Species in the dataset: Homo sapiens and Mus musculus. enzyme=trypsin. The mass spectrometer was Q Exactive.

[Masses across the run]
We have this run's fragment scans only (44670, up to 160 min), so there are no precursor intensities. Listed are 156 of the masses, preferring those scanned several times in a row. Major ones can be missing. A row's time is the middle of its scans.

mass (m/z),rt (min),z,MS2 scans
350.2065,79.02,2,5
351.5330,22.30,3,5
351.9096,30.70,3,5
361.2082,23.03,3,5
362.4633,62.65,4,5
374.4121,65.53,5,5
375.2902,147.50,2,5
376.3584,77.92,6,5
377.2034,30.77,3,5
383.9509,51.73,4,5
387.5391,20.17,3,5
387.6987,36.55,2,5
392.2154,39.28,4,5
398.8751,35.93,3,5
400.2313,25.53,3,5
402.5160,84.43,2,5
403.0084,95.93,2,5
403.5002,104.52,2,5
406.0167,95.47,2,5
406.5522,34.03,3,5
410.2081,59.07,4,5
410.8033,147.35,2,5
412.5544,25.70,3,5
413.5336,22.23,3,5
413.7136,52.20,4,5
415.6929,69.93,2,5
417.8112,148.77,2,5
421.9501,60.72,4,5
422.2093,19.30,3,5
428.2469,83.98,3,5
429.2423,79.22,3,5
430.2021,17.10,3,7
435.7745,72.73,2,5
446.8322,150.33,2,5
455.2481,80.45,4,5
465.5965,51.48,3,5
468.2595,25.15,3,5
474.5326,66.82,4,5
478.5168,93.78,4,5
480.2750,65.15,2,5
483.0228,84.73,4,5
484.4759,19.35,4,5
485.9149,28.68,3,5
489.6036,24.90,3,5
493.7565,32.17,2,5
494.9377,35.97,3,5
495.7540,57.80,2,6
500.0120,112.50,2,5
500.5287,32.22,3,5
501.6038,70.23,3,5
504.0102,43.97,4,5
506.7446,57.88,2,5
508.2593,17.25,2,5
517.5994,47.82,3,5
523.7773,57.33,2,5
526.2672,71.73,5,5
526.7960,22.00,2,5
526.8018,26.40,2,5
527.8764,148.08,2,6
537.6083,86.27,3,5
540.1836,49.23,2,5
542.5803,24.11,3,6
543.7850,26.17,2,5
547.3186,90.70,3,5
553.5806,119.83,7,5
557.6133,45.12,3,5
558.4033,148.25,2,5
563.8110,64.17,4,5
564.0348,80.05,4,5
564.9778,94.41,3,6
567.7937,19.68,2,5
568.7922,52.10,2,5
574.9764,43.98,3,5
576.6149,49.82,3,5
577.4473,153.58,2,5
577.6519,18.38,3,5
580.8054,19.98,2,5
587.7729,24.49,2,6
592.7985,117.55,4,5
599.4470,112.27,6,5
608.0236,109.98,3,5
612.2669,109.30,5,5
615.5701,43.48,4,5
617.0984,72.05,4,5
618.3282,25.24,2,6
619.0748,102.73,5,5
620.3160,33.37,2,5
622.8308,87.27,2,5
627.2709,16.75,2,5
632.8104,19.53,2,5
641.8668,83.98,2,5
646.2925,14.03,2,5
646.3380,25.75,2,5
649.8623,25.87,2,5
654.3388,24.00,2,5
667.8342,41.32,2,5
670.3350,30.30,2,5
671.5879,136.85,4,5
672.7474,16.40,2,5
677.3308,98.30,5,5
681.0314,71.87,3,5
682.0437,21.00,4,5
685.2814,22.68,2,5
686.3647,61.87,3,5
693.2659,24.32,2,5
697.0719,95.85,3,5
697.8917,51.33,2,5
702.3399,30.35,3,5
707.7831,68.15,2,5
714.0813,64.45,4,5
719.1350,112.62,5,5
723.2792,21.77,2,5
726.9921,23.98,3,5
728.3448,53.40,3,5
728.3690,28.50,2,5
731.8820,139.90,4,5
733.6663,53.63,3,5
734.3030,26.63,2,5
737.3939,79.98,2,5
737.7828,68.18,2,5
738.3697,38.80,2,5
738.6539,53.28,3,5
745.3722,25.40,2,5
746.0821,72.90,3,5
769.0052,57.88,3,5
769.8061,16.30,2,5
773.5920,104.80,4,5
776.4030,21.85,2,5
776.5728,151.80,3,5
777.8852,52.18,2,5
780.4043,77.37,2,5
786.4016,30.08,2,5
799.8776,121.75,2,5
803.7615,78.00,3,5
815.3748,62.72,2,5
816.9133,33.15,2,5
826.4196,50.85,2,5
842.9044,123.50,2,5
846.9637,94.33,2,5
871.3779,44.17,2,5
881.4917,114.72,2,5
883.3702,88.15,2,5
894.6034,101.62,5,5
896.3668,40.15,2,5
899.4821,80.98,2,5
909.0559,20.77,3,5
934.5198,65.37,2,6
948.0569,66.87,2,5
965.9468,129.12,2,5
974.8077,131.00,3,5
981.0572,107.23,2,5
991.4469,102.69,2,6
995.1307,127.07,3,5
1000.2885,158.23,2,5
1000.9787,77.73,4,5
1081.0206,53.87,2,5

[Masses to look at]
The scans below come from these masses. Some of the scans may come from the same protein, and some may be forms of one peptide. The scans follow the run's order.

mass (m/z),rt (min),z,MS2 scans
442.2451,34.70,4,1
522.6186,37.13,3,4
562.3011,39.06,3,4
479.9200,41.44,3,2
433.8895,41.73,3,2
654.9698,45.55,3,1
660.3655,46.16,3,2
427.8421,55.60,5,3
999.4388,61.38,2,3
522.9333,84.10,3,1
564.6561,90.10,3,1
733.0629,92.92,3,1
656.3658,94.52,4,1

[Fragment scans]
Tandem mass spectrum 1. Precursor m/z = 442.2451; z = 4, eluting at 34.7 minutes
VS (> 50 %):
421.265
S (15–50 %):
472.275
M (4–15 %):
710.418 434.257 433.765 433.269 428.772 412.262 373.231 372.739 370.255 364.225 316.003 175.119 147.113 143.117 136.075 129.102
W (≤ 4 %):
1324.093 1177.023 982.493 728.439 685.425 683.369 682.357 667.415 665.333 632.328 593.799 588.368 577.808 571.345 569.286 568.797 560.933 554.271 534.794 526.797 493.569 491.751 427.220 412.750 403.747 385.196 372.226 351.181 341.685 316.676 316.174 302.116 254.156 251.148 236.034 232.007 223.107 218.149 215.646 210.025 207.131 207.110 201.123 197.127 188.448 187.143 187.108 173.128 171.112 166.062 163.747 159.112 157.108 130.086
Assignment: none found

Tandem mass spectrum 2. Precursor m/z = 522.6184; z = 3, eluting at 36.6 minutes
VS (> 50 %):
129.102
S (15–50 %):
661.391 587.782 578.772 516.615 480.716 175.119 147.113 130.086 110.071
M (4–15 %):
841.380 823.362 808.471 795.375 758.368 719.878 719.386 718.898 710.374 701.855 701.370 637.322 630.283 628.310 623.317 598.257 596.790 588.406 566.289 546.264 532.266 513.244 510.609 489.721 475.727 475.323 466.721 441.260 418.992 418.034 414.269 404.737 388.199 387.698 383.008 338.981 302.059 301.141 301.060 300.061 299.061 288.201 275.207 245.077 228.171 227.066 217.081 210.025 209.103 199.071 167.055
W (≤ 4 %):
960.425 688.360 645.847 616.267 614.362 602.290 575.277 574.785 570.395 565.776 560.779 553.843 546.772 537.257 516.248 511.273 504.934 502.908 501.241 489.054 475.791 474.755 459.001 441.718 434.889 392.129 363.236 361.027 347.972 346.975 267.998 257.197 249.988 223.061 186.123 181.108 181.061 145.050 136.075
Assignment: EDSQRPGAHLTVKK
Match confidence: confident
Peak annotations: immonium H = 110.071; y1-H2O = 129.102; y1-NH3 = 130.086; y1 = 147.113; a2 = 217.081; b2-H2O = 227.066; b2 = 245.077; y2-H2O = 257.197; y2 = 275.207; y6^2 = 363.236; y12^3 = 441.260; y4 = 475.323; y9^2 = 475.791; b9-H2O^2 = 480.716; b9^2 = 489.721; p-H2O^3 = 516.615; b10-H2O^2 = 537.257; b10^2 = 546.264; y10^2 = 553.843; y5-H2O = 570.395; b11-H2O^2 = 587.782; y5 = 588.406; b11^2 = 596.790; b5-H2O = 598.257; b5 = 616.267; b12-H2O^2 = 637.322; y12^2 = 661.391; b13-H2O^2 = 701.370; b13-NH3^2 = 701.855; b13^2 = 710.374; y13^2 = 718.898; b8-H2O = 823.362; b8 = 841.380; b9-H2O = 960.425

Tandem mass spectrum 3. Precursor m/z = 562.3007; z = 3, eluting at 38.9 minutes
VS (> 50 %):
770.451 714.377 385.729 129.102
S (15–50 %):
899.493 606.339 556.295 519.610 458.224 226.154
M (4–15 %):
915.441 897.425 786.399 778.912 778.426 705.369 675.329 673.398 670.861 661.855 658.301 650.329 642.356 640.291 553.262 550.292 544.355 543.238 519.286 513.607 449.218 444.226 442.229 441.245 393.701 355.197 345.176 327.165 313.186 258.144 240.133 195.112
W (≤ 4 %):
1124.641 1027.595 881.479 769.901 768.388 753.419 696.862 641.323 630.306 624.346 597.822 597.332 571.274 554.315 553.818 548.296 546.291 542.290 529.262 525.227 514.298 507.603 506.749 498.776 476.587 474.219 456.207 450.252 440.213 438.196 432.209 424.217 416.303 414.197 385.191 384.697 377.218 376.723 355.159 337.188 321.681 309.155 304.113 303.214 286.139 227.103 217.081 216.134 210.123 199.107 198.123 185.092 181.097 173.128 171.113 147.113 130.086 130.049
Assignment: (+42.01)-SKSESPKEPEQLRK
Match confidence: confident
Peak annotations: y1-H2O = 129.102; b1 = 130.049; y1-NH3 = 130.086; y1 = 147.113; internal SP = 185.092; internal KS-H2O = 198.123; internal EP-CO = 199.107; internal KS = 216.134; internal SE = 217.081; internal PK = 226.154; internal EP = 227.103; b2-H2O = 240.133; b2 = 258.144; y2 = 303.214; internal SES = 304.113; internal SPK = 313.186; b3-H2O = 327.165; internal PKE-H2O = 337.188; b3 = 345.176; internal PEQ = 355.159; internal PKE = 355.197; y6-H2O^2 = 376.723; y6-NH3^2 = 377.218; b7-H2O^2 = 384.697; b7-NH3^2 = 385.191; y6^2 = 385.729; b7^2 = 393.701; internal KSES = 432.209; y7-H2O^2 = 441.245; internal ESPK = 442.229; b8-H2O^2 = 449.218; y7^2 = 450.252; b4-H2O = 456.207; b8^2 = 458.224; b4 = 474.219; y12^3 = 476.587; b9^2 = 506.749; y8^2 = 514.298; y13^3 = 519.286; b5-H2O = 543.238; y4 = 544.355; y9-H2O^2 = 553.818; y9-NH3^2 = 554.315; p-H2O^3 = 556.295; b10^2 = 571.274; y10-H2O^2 = 597.332; y10-NH3^2 = 597.822; y10^2 = 606.339; internal PEQLR = 624.346; a6 = 630.306; b6-H2O = 640.291; b6 = 658.301; y11-H2O^2 = 661.855; y11^2 = 670.861; y5 = 673.398; y12-H2O^2 = 705.369; y12^2 = 714.377; y6-NH3 = 753.419; b7-H2O = 768.388; y6 = 770.451; y13^2 = 778.426; b7 = 786.399; y7-H2O = 881.479; b8-H2O = 897.425; y7 = 899.493; b8 = 915.441; y8 = 1027.595; y9 = 1124.641

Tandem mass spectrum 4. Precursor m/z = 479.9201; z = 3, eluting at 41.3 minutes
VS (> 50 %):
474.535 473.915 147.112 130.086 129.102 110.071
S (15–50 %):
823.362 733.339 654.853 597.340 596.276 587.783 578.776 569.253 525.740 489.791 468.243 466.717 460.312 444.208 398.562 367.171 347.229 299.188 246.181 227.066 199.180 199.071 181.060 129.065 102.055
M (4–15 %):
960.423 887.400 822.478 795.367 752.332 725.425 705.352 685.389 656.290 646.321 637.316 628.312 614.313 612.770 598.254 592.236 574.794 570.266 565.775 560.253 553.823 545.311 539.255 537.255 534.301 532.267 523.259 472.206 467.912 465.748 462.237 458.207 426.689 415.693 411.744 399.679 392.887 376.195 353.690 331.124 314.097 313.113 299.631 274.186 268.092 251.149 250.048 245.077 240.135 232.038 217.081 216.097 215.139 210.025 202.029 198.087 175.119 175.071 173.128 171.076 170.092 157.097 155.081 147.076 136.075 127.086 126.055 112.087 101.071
Compared with scan 2, the neutral mass is about 128.09 Da lighter. Recurring here: that scan's b2 and y1. Shifted by that mass, divided by the ion's charge: scan 2's b13^2 to 646.321 (b12^2 here), y4 to 347.229 (y3 here), y5 to 460.312 (y4 here), y6^2 to 299.188 (y5^2 here), y9^2 to 411.744 (y8^2 here).
Assignment: EDSQRPGAHLTVK
Match confidence: confident
Peak annotations: immonium Q = 101.071; a1 = 102.055; immonium H = 110.071; immonium R-NH3 = 112.087; internal PG-CO = 127.086; internal GA = 129.065; y1-H2O = 129.102; y1-NH3 = 130.086; y1 = 147.112; internal PG = 155.081; internal LT = 215.139; a2 = 217.081; b2-H2O = 227.066; b2 = 245.077; y2 = 246.181; internal HL = 251.149; y5^2 = 299.188; b5-H2O^2 = 299.631; internal DSQ-H2O = 313.113; b3-H2O = 314.097; internal DSQ = 331.124; y3 = 347.229; y11^3 = 398.562; y8^2 = 411.744; y4 = 460.312; p-H2O^3 = 473.915; y9^2 = 489.791; b10-H2O^2 = 537.255; y10-NH3^2 = 545.311; y10^2 = 553.823; b11-H2O^2 = 587.783; y11^2 = 597.340; b5-H2O = 598.254; b12-H2O^2 = 637.316; b12^2 = 646.321; y12^2 = 654.853; y7 = 725.425; b7-H2O = 752.332; y8 = 822.478; b8-H2O = 823.362; b9-H2O = 960.423
Probably mixed in: QSSSYGPHGYGSGR, charge 3, m/z 480.55; its peaks: y1 = 175.119; b2 = 216.097; y4 = 376.195; y5 = 539.255; y6 = 596.276; y7 = 733.339

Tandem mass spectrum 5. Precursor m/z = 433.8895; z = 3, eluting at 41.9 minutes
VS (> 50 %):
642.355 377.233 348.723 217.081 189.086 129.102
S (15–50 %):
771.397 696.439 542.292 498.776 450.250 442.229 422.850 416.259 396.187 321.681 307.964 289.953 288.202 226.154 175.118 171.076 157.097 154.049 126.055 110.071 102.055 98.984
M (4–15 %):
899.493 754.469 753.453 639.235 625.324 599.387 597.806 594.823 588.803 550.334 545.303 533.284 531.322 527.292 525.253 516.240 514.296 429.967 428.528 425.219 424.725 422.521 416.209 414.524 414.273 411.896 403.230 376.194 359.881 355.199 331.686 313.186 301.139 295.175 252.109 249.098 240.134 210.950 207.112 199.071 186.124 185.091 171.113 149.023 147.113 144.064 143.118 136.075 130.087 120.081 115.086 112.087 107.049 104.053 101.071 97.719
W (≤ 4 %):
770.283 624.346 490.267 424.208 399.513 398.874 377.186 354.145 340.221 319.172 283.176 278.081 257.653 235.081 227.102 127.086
Assignment: SESPKEPEQLR
Match confidence: confident
Peak annotations: immonium Q = 101.071; immonium E = 102.055; immonium R-NH3 = 112.087; y1 = 175.118; a2 = 189.086; b2-H2O = 199.071; b2 = 217.081; y2 = 288.202; internal SPK-H2O = 295.175; internal SPK = 313.186; y5^2 = 321.681; internal PKE = 355.199; y3 = 416.259; internal ESPK = 442.229; y7^2 = 450.250; y8-NH3^2 = 490.267; y8^2 = 498.776; y4-H2O = 527.292; y9-H2O^2 = 533.284; y9^2 = 542.292; y4 = 545.303; y10-H2O^2 = 597.806; y5-H2O = 624.346; y5-NH3 = 625.324; y5 = 642.355; y6 = 771.397; y7 = 899.493

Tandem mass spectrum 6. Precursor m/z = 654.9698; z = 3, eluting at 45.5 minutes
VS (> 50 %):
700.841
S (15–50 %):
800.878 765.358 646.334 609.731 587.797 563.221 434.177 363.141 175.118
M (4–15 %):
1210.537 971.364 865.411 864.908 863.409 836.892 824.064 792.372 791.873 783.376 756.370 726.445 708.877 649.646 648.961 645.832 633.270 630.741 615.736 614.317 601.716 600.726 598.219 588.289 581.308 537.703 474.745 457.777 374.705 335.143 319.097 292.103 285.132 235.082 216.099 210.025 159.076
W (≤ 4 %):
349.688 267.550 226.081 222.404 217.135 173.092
Assignment: HN(-17.03)GAAEPEPEAETARGTSR
Match confidence: leaning
Peak annotations: internal GT = 159.076; internal TA = 173.092; y1 = 175.118; internal N(-17.03)GA = 226.081; b2 = 235.082; b3 = 292.103; a4 = 335.143; b4 = 363.141; y7^2 = 374.705; b5 = 434.177; y9^2 = 474.745; b6 = 563.221; y11^2 = 587.797; p-H2O^3 = 648.961; y13^2 = 700.841; y14^2 = 765.358; y15-H2O^2 = 791.873; y15-NH3^2 = 792.372; y15^2 = 800.878; y17^2 = 864.908; y17^2 isotope = 865.411

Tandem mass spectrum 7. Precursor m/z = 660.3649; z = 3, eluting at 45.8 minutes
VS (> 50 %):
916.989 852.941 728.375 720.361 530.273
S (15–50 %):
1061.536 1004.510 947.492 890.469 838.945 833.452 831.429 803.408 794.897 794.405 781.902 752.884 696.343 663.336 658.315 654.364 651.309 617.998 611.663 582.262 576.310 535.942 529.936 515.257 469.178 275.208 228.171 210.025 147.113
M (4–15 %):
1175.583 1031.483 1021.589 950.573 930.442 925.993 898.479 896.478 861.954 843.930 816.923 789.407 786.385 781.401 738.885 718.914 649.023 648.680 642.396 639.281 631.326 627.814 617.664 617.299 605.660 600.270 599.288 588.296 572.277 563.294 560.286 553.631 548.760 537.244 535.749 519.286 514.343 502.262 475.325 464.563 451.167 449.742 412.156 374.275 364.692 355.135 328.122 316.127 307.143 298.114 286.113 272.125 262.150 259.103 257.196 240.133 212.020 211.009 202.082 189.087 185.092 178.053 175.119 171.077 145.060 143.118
Against scan 2, the neutral mass is about 413.24 Da heavier. Recurring here: scan 2's y1, y2 and y4. Moved by the same mass, divided by the ion's charge: scan 2's b2 to 658.315 (b6 here), b9^2 to 696.343 (b13^2 here), b10^2 to 752.884 (b14^2 here), b11^2 to 803.408 (b15^2 here), b13^2 to 916.989 (b17^2 here).
Assignment: AVSREDSQRPGAHLTVKK
Match confidence: confident
Peak annotations: a2 = 143.118; y1 = 147.113; b3-H2O = 240.133; y2-H2O = 257.196; y2 = 275.208; y3 = 374.275; y4 = 475.325; b9^2 = 515.257; b12^2 = 627.814; p-H2O^3 = 654.364; b6 = 658.315; b13^2 = 696.343; b14^2 = 752.884; b15-H2O^2 = 794.405; b15-NH3^2 = 794.897; b15^2 = 803.408; b16-H2O^2 = 843.930; b16^2 = 852.941; y16-NH3^2 = 896.478; b17^2 = 916.989; y9 = 950.573

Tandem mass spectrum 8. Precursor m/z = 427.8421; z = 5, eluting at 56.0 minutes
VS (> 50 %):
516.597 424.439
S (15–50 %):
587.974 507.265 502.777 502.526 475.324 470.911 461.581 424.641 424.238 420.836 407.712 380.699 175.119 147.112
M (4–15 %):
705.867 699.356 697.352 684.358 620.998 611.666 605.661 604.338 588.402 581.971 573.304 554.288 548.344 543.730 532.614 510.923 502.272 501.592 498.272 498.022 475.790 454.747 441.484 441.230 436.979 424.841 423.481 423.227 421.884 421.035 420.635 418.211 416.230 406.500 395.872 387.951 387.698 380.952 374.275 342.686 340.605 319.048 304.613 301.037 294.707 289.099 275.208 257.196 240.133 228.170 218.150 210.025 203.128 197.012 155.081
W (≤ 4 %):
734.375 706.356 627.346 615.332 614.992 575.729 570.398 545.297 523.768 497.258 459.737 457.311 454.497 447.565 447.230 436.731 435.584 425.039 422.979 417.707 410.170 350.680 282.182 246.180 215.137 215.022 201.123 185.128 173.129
Compared with scan 7, the neutral mass is about 156.10 Da heavier. Shared peaks include that scan's y1, y2, y3 and y4. Moved by the same mass, divided by the ion's charge: that scan's b12^2 to 705.867 (b13^2 here).
Assignment: RAVSREDSQRPGAHLTVKK
Match confidence: confident
Peak annotations: y1 = 147.112; internal PG = 155.081; internal TV-CO = 173.129; internal TV = 201.123; internal LT = 215.137; internal VK = 228.170; y2-H2O = 257.196; y2 = 275.208; y5^2 = 294.707; y3 = 374.275; b10^3 = 395.872; b7^2 = 407.712; p-H2O^5 = 424.238; p-NH3^5 = 424.439; p-NH3^5 isotope = 424.641; p-NH3^5 2nd isotope = 424.841; p-NH3^5 3rd isotope = 425.039; b12^3 = 447.230; b12^3 isotope = 447.565; y4-H2O = 457.311; b13^3 = 470.911; y4 = 475.324; y9^2 = 475.790; b14^3 = 516.597; b15^3 = 554.288; y5-H2O = 570.398; b16^3 = 587.974; y5 = 588.402; b17^3 = 620.998; b13-NH3^2 = 697.352; b13^2 = 705.867

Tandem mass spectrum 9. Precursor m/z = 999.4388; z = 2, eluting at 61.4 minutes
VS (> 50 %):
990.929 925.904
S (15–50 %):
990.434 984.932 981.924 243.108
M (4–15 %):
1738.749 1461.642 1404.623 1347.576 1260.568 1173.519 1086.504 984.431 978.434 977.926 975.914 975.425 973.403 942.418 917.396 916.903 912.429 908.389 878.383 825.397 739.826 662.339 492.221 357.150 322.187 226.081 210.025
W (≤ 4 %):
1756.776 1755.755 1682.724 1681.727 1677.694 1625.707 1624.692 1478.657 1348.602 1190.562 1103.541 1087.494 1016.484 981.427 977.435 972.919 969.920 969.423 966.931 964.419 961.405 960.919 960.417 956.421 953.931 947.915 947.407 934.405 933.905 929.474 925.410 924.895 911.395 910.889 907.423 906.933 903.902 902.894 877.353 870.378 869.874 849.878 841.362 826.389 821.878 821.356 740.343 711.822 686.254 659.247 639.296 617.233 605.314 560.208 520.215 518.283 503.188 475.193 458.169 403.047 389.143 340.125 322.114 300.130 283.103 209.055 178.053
Assignment: NQGGYGGSSSSSSYGSGRRF
Match confidence: confident
Peak annotations: b2-NH3 = 226.081; b2 = 243.108; b3-NH3 = 283.103; b3 = 300.130; y2 = 322.187; b4-NH3 = 340.125; b4 = 357.150; a5 = 492.221; b5-NH3 = 503.188; y4-NH3 = 518.283; b5 = 520.215; b6-NH3 = 560.208; y5-NH3 = 605.314; b7-NH3 = 617.233; y12^2 = 639.296; y6-NH3 = 662.339; y15^2 = 739.826; y16^2 = 821.356; y7-NH3 = 825.397; y17-NH3^2 = 841.362; y17^2 = 849.878; y18-NH3^2 = 869.874; y18-NH3^2 isotope = 870.378; b10-H2O = 877.353; y18^2 = 878.383; b19-NH3^2 = 908.389; y8-NH3 = 912.429; b19^2 = 916.903; y8 = 929.474; y19-NH3^2 = 933.905; y19-NH3^2 isotope = 934.405; y19^2 = 942.418; p-H2O^2 = 990.434; p-NH3^2 = 990.929; y9 = 1016.484; y10-NH3 = 1086.504; y10 = 1103.541; y11-NH3 = 1173.519; y11 = 1190.562; y12-NH3 = 1260.568; y13-NH3 = 1347.576; y14-NH3 = 1404.623; y15-NH3 = 1461.642; y15 = 1478.657; y16-NH3 = 1624.692; y16-NH3 isotope = 1625.707; y17-NH3 = 1681.727; y17-NH3 isotope = 1682.724; y18-NH3 = 1738.749; y18 = 1755.755

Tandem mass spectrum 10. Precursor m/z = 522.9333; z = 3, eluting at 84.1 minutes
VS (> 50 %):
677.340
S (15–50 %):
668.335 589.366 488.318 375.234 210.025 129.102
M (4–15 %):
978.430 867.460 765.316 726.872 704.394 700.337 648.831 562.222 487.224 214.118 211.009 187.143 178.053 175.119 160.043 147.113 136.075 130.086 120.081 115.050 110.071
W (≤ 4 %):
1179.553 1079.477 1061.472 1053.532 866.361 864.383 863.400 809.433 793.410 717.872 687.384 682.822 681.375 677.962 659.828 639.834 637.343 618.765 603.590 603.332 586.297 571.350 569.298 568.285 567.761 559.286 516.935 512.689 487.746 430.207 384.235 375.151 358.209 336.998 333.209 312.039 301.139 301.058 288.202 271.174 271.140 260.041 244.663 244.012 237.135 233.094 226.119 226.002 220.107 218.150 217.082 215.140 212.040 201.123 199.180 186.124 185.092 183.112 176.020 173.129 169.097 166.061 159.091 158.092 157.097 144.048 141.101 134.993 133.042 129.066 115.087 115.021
Assignment: GGVGSRADYDTLSLR
Match confidence: confident
Peak annotations: b2 = 115.050; internal GV-CO = 129.102; immonium Y = 136.075; internal GV = 157.097; y1-NH3 = 158.092; internal LS-CO = 173.129; y1 = 175.119; internal LS-H2O = 183.112; a3 = 186.124; internal TL-CO = 187.143; internal LS = 201.123; b3 = 214.118; internal TL = 215.140; internal DT = 217.082; y4^2 = 244.663; b4 = 271.140; y2-NH3 = 271.174; y2 = 288.202; y3-NH3 = 358.209; y3 = 375.234; internal SRAD = 430.207; y4 = 488.318; p-H2O^3 = 516.935; b7-NH3 = 568.285; y5-H2O = 571.350; y5 = 589.366; y11^2 = 648.831; y12-H2O^2 = 668.335; y12^2 = 677.340; b8 = 700.337; y6 = 704.394; y13-H2O^2 = 717.872; y13^2 = 726.872; b9 = 863.400; y7 = 867.460; b10 = 978.430; b11-H2O = 1061.472; b11 = 1079.477

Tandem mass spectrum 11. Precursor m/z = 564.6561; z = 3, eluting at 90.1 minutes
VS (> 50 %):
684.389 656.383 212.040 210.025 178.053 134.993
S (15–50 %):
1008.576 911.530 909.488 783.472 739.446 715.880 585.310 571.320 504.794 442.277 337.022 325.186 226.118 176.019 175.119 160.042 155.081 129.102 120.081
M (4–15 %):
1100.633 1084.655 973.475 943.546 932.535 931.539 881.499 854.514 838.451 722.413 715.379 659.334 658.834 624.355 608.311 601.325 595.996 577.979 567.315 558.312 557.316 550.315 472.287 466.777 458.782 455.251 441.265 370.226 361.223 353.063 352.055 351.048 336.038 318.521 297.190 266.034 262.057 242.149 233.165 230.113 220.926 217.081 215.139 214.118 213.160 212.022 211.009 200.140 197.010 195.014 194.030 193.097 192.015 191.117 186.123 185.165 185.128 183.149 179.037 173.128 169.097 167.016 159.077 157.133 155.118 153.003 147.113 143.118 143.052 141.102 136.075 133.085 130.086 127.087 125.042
Assignment: SRGVGGAVPGAVLEPVAR
Match confidence: confident
Peak annotations: y1 = 175.119; internal GVG = 214.118; internal PGA = 226.118; internal GAVP = 325.186; y4 = 442.277; b11^2 = 455.251; y10^2 = 504.794; a7 = 557.316; internal PGAVLE = 567.315; y5 = 571.320; b7 = 585.310; y7 = 783.472; b10 = 838.451; y8 = 854.514; a11 = 881.499; b11 = 909.488; y9 = 911.530

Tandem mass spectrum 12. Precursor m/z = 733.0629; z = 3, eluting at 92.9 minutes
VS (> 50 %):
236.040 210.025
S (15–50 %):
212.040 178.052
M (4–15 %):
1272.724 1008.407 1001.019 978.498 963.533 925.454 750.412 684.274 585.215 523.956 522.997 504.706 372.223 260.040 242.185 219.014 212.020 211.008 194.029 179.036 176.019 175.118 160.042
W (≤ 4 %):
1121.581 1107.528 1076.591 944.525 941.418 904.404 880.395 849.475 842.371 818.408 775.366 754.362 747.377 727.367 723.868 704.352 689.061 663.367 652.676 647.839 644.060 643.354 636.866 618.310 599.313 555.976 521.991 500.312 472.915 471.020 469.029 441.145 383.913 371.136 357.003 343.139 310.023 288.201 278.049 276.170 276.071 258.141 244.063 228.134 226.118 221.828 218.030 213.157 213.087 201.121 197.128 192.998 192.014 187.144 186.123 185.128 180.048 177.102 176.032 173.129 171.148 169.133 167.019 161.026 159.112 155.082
Assignment: LKPDEGGEVPVLNVSYKPQK
Match confidence: fairly confident
Peak annotations: b2 = 242.185; y2-NH3 = 258.141; y3 = 372.223; y4 = 500.312; y11^2 = 636.866; y5 = 663.367; y6 = 750.412; y7 = 849.475; b9 = 925.454; y8 = 963.533; y18^2 = 978.498; y9 = 1076.591; b11 = 1121.581; y11 = 1272.724

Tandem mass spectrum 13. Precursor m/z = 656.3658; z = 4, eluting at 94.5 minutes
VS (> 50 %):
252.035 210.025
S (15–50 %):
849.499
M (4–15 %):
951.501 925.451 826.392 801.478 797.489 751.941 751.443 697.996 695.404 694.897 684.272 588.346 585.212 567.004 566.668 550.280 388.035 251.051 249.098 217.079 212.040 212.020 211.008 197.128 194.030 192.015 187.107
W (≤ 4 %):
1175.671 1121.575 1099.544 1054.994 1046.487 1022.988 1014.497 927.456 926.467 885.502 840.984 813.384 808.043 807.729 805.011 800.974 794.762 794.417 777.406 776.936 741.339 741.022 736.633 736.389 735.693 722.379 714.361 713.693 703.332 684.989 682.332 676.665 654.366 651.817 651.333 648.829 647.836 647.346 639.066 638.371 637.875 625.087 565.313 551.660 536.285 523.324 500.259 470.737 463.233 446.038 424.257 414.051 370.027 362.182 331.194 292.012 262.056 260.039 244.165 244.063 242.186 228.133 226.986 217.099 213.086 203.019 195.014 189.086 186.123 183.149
Against scan 12, this peptide measures about 425.27 Da heavier. The peaks in common include scan 12's b2, b9 and b11. Shifted by that mass, divided by the ion's charge: scan 12's y3 to 797.489 (y7 here), y6 to 1175.671 (y10 here), y11^2 to 849.499 (y15^2 here).
Assignment: LKPDEGGEVPVLNVSYKPQKISPK
Match confidence: fairly confident
Peak annotations: b2 = 242.186; y2 = 244.165; y3 = 331.194; internal PVLN = 424.257; b9^2 = 463.233; internal PVLNV = 523.324; y15^3 = 566.668; y15^3 isotope = 567.004; internal PDEGGE = 585.212; y10^2 = 588.346; y11^2 = 637.875; y11^2 isotope = 638.371; y12^2 = 694.897; y12^2 isotope = 695.404; y13^2 = 751.443; y13^2 isotope = 751.941; y22^3 = 794.417; y7 = 797.489; y14^2 = 800.974; y14^2 isotope = 801.478; b8 = 826.392; y15-NH3^2 = 840.984; y15^2 = 849.499; b9 = 925.451; b11 = 1121.575; y10 = 1175.671

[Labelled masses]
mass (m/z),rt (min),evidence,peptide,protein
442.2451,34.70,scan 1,not assigned,-
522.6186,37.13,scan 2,EDSQRPGAHLTVKK,HNRNPA1 (or a close relative)
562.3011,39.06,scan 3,(+42.01)-SKSESPKEPEQLRK,HNRNPA1 (or a close relative)
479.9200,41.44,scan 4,EDSQRPGAHLTVK,HNRNPA1 (or a close relative)
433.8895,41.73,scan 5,SESPKEPEQLR,HNRNPA1 (or a close relative)
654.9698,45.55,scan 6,HN(-17.03)GAAEPEPEAETARGTSR (uncertain),"PKP3, if the peptide is right"
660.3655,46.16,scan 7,AVSREDSQRPGAHLTVKK,HNRNPA1 (or a close relative)
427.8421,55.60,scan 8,RAVSREDSQRPGAHLTVKK,HNRNPA1 (or a close relative)
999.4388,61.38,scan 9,NQGGYGGSSSSSSYGSGRRF,HNRNPA1 (or a close relative)
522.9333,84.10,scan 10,GGVGSRADYDTLSLR,PKP3
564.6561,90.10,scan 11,SRGVGGAVPGAVLEPVAR,PKP3
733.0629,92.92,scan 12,LKPDEGGEVPVLNVSYKPQK,ABCE1
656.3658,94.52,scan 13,LKPDEGGEVPVLNVSYKPQKISPK,ABCE1

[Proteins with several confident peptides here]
- Scans 2, 3, 4, 5, 7, 8 and 9: 7 peptides of Heterogeneous nuclear ribonucleoprotein A1 (HNRNPA1, P09651). These scans cover residues 2-15, 88-106 and 353-372 of its 372 residues. Each could also come from a close relative.
- Scans 10 and 11: 2 peptides of Plakophilin-3 (PKP3, Q9Y446). These scans cover residues 168-182 and 260-277 of its 797 residues. Scan 6 may belong here too.
- Scans 12 and 13: 2 peptides of ATP-binding cassette sub-family E member 1 (ABCE1, P61221). These scans cover residues 396-419 of its 599 residues.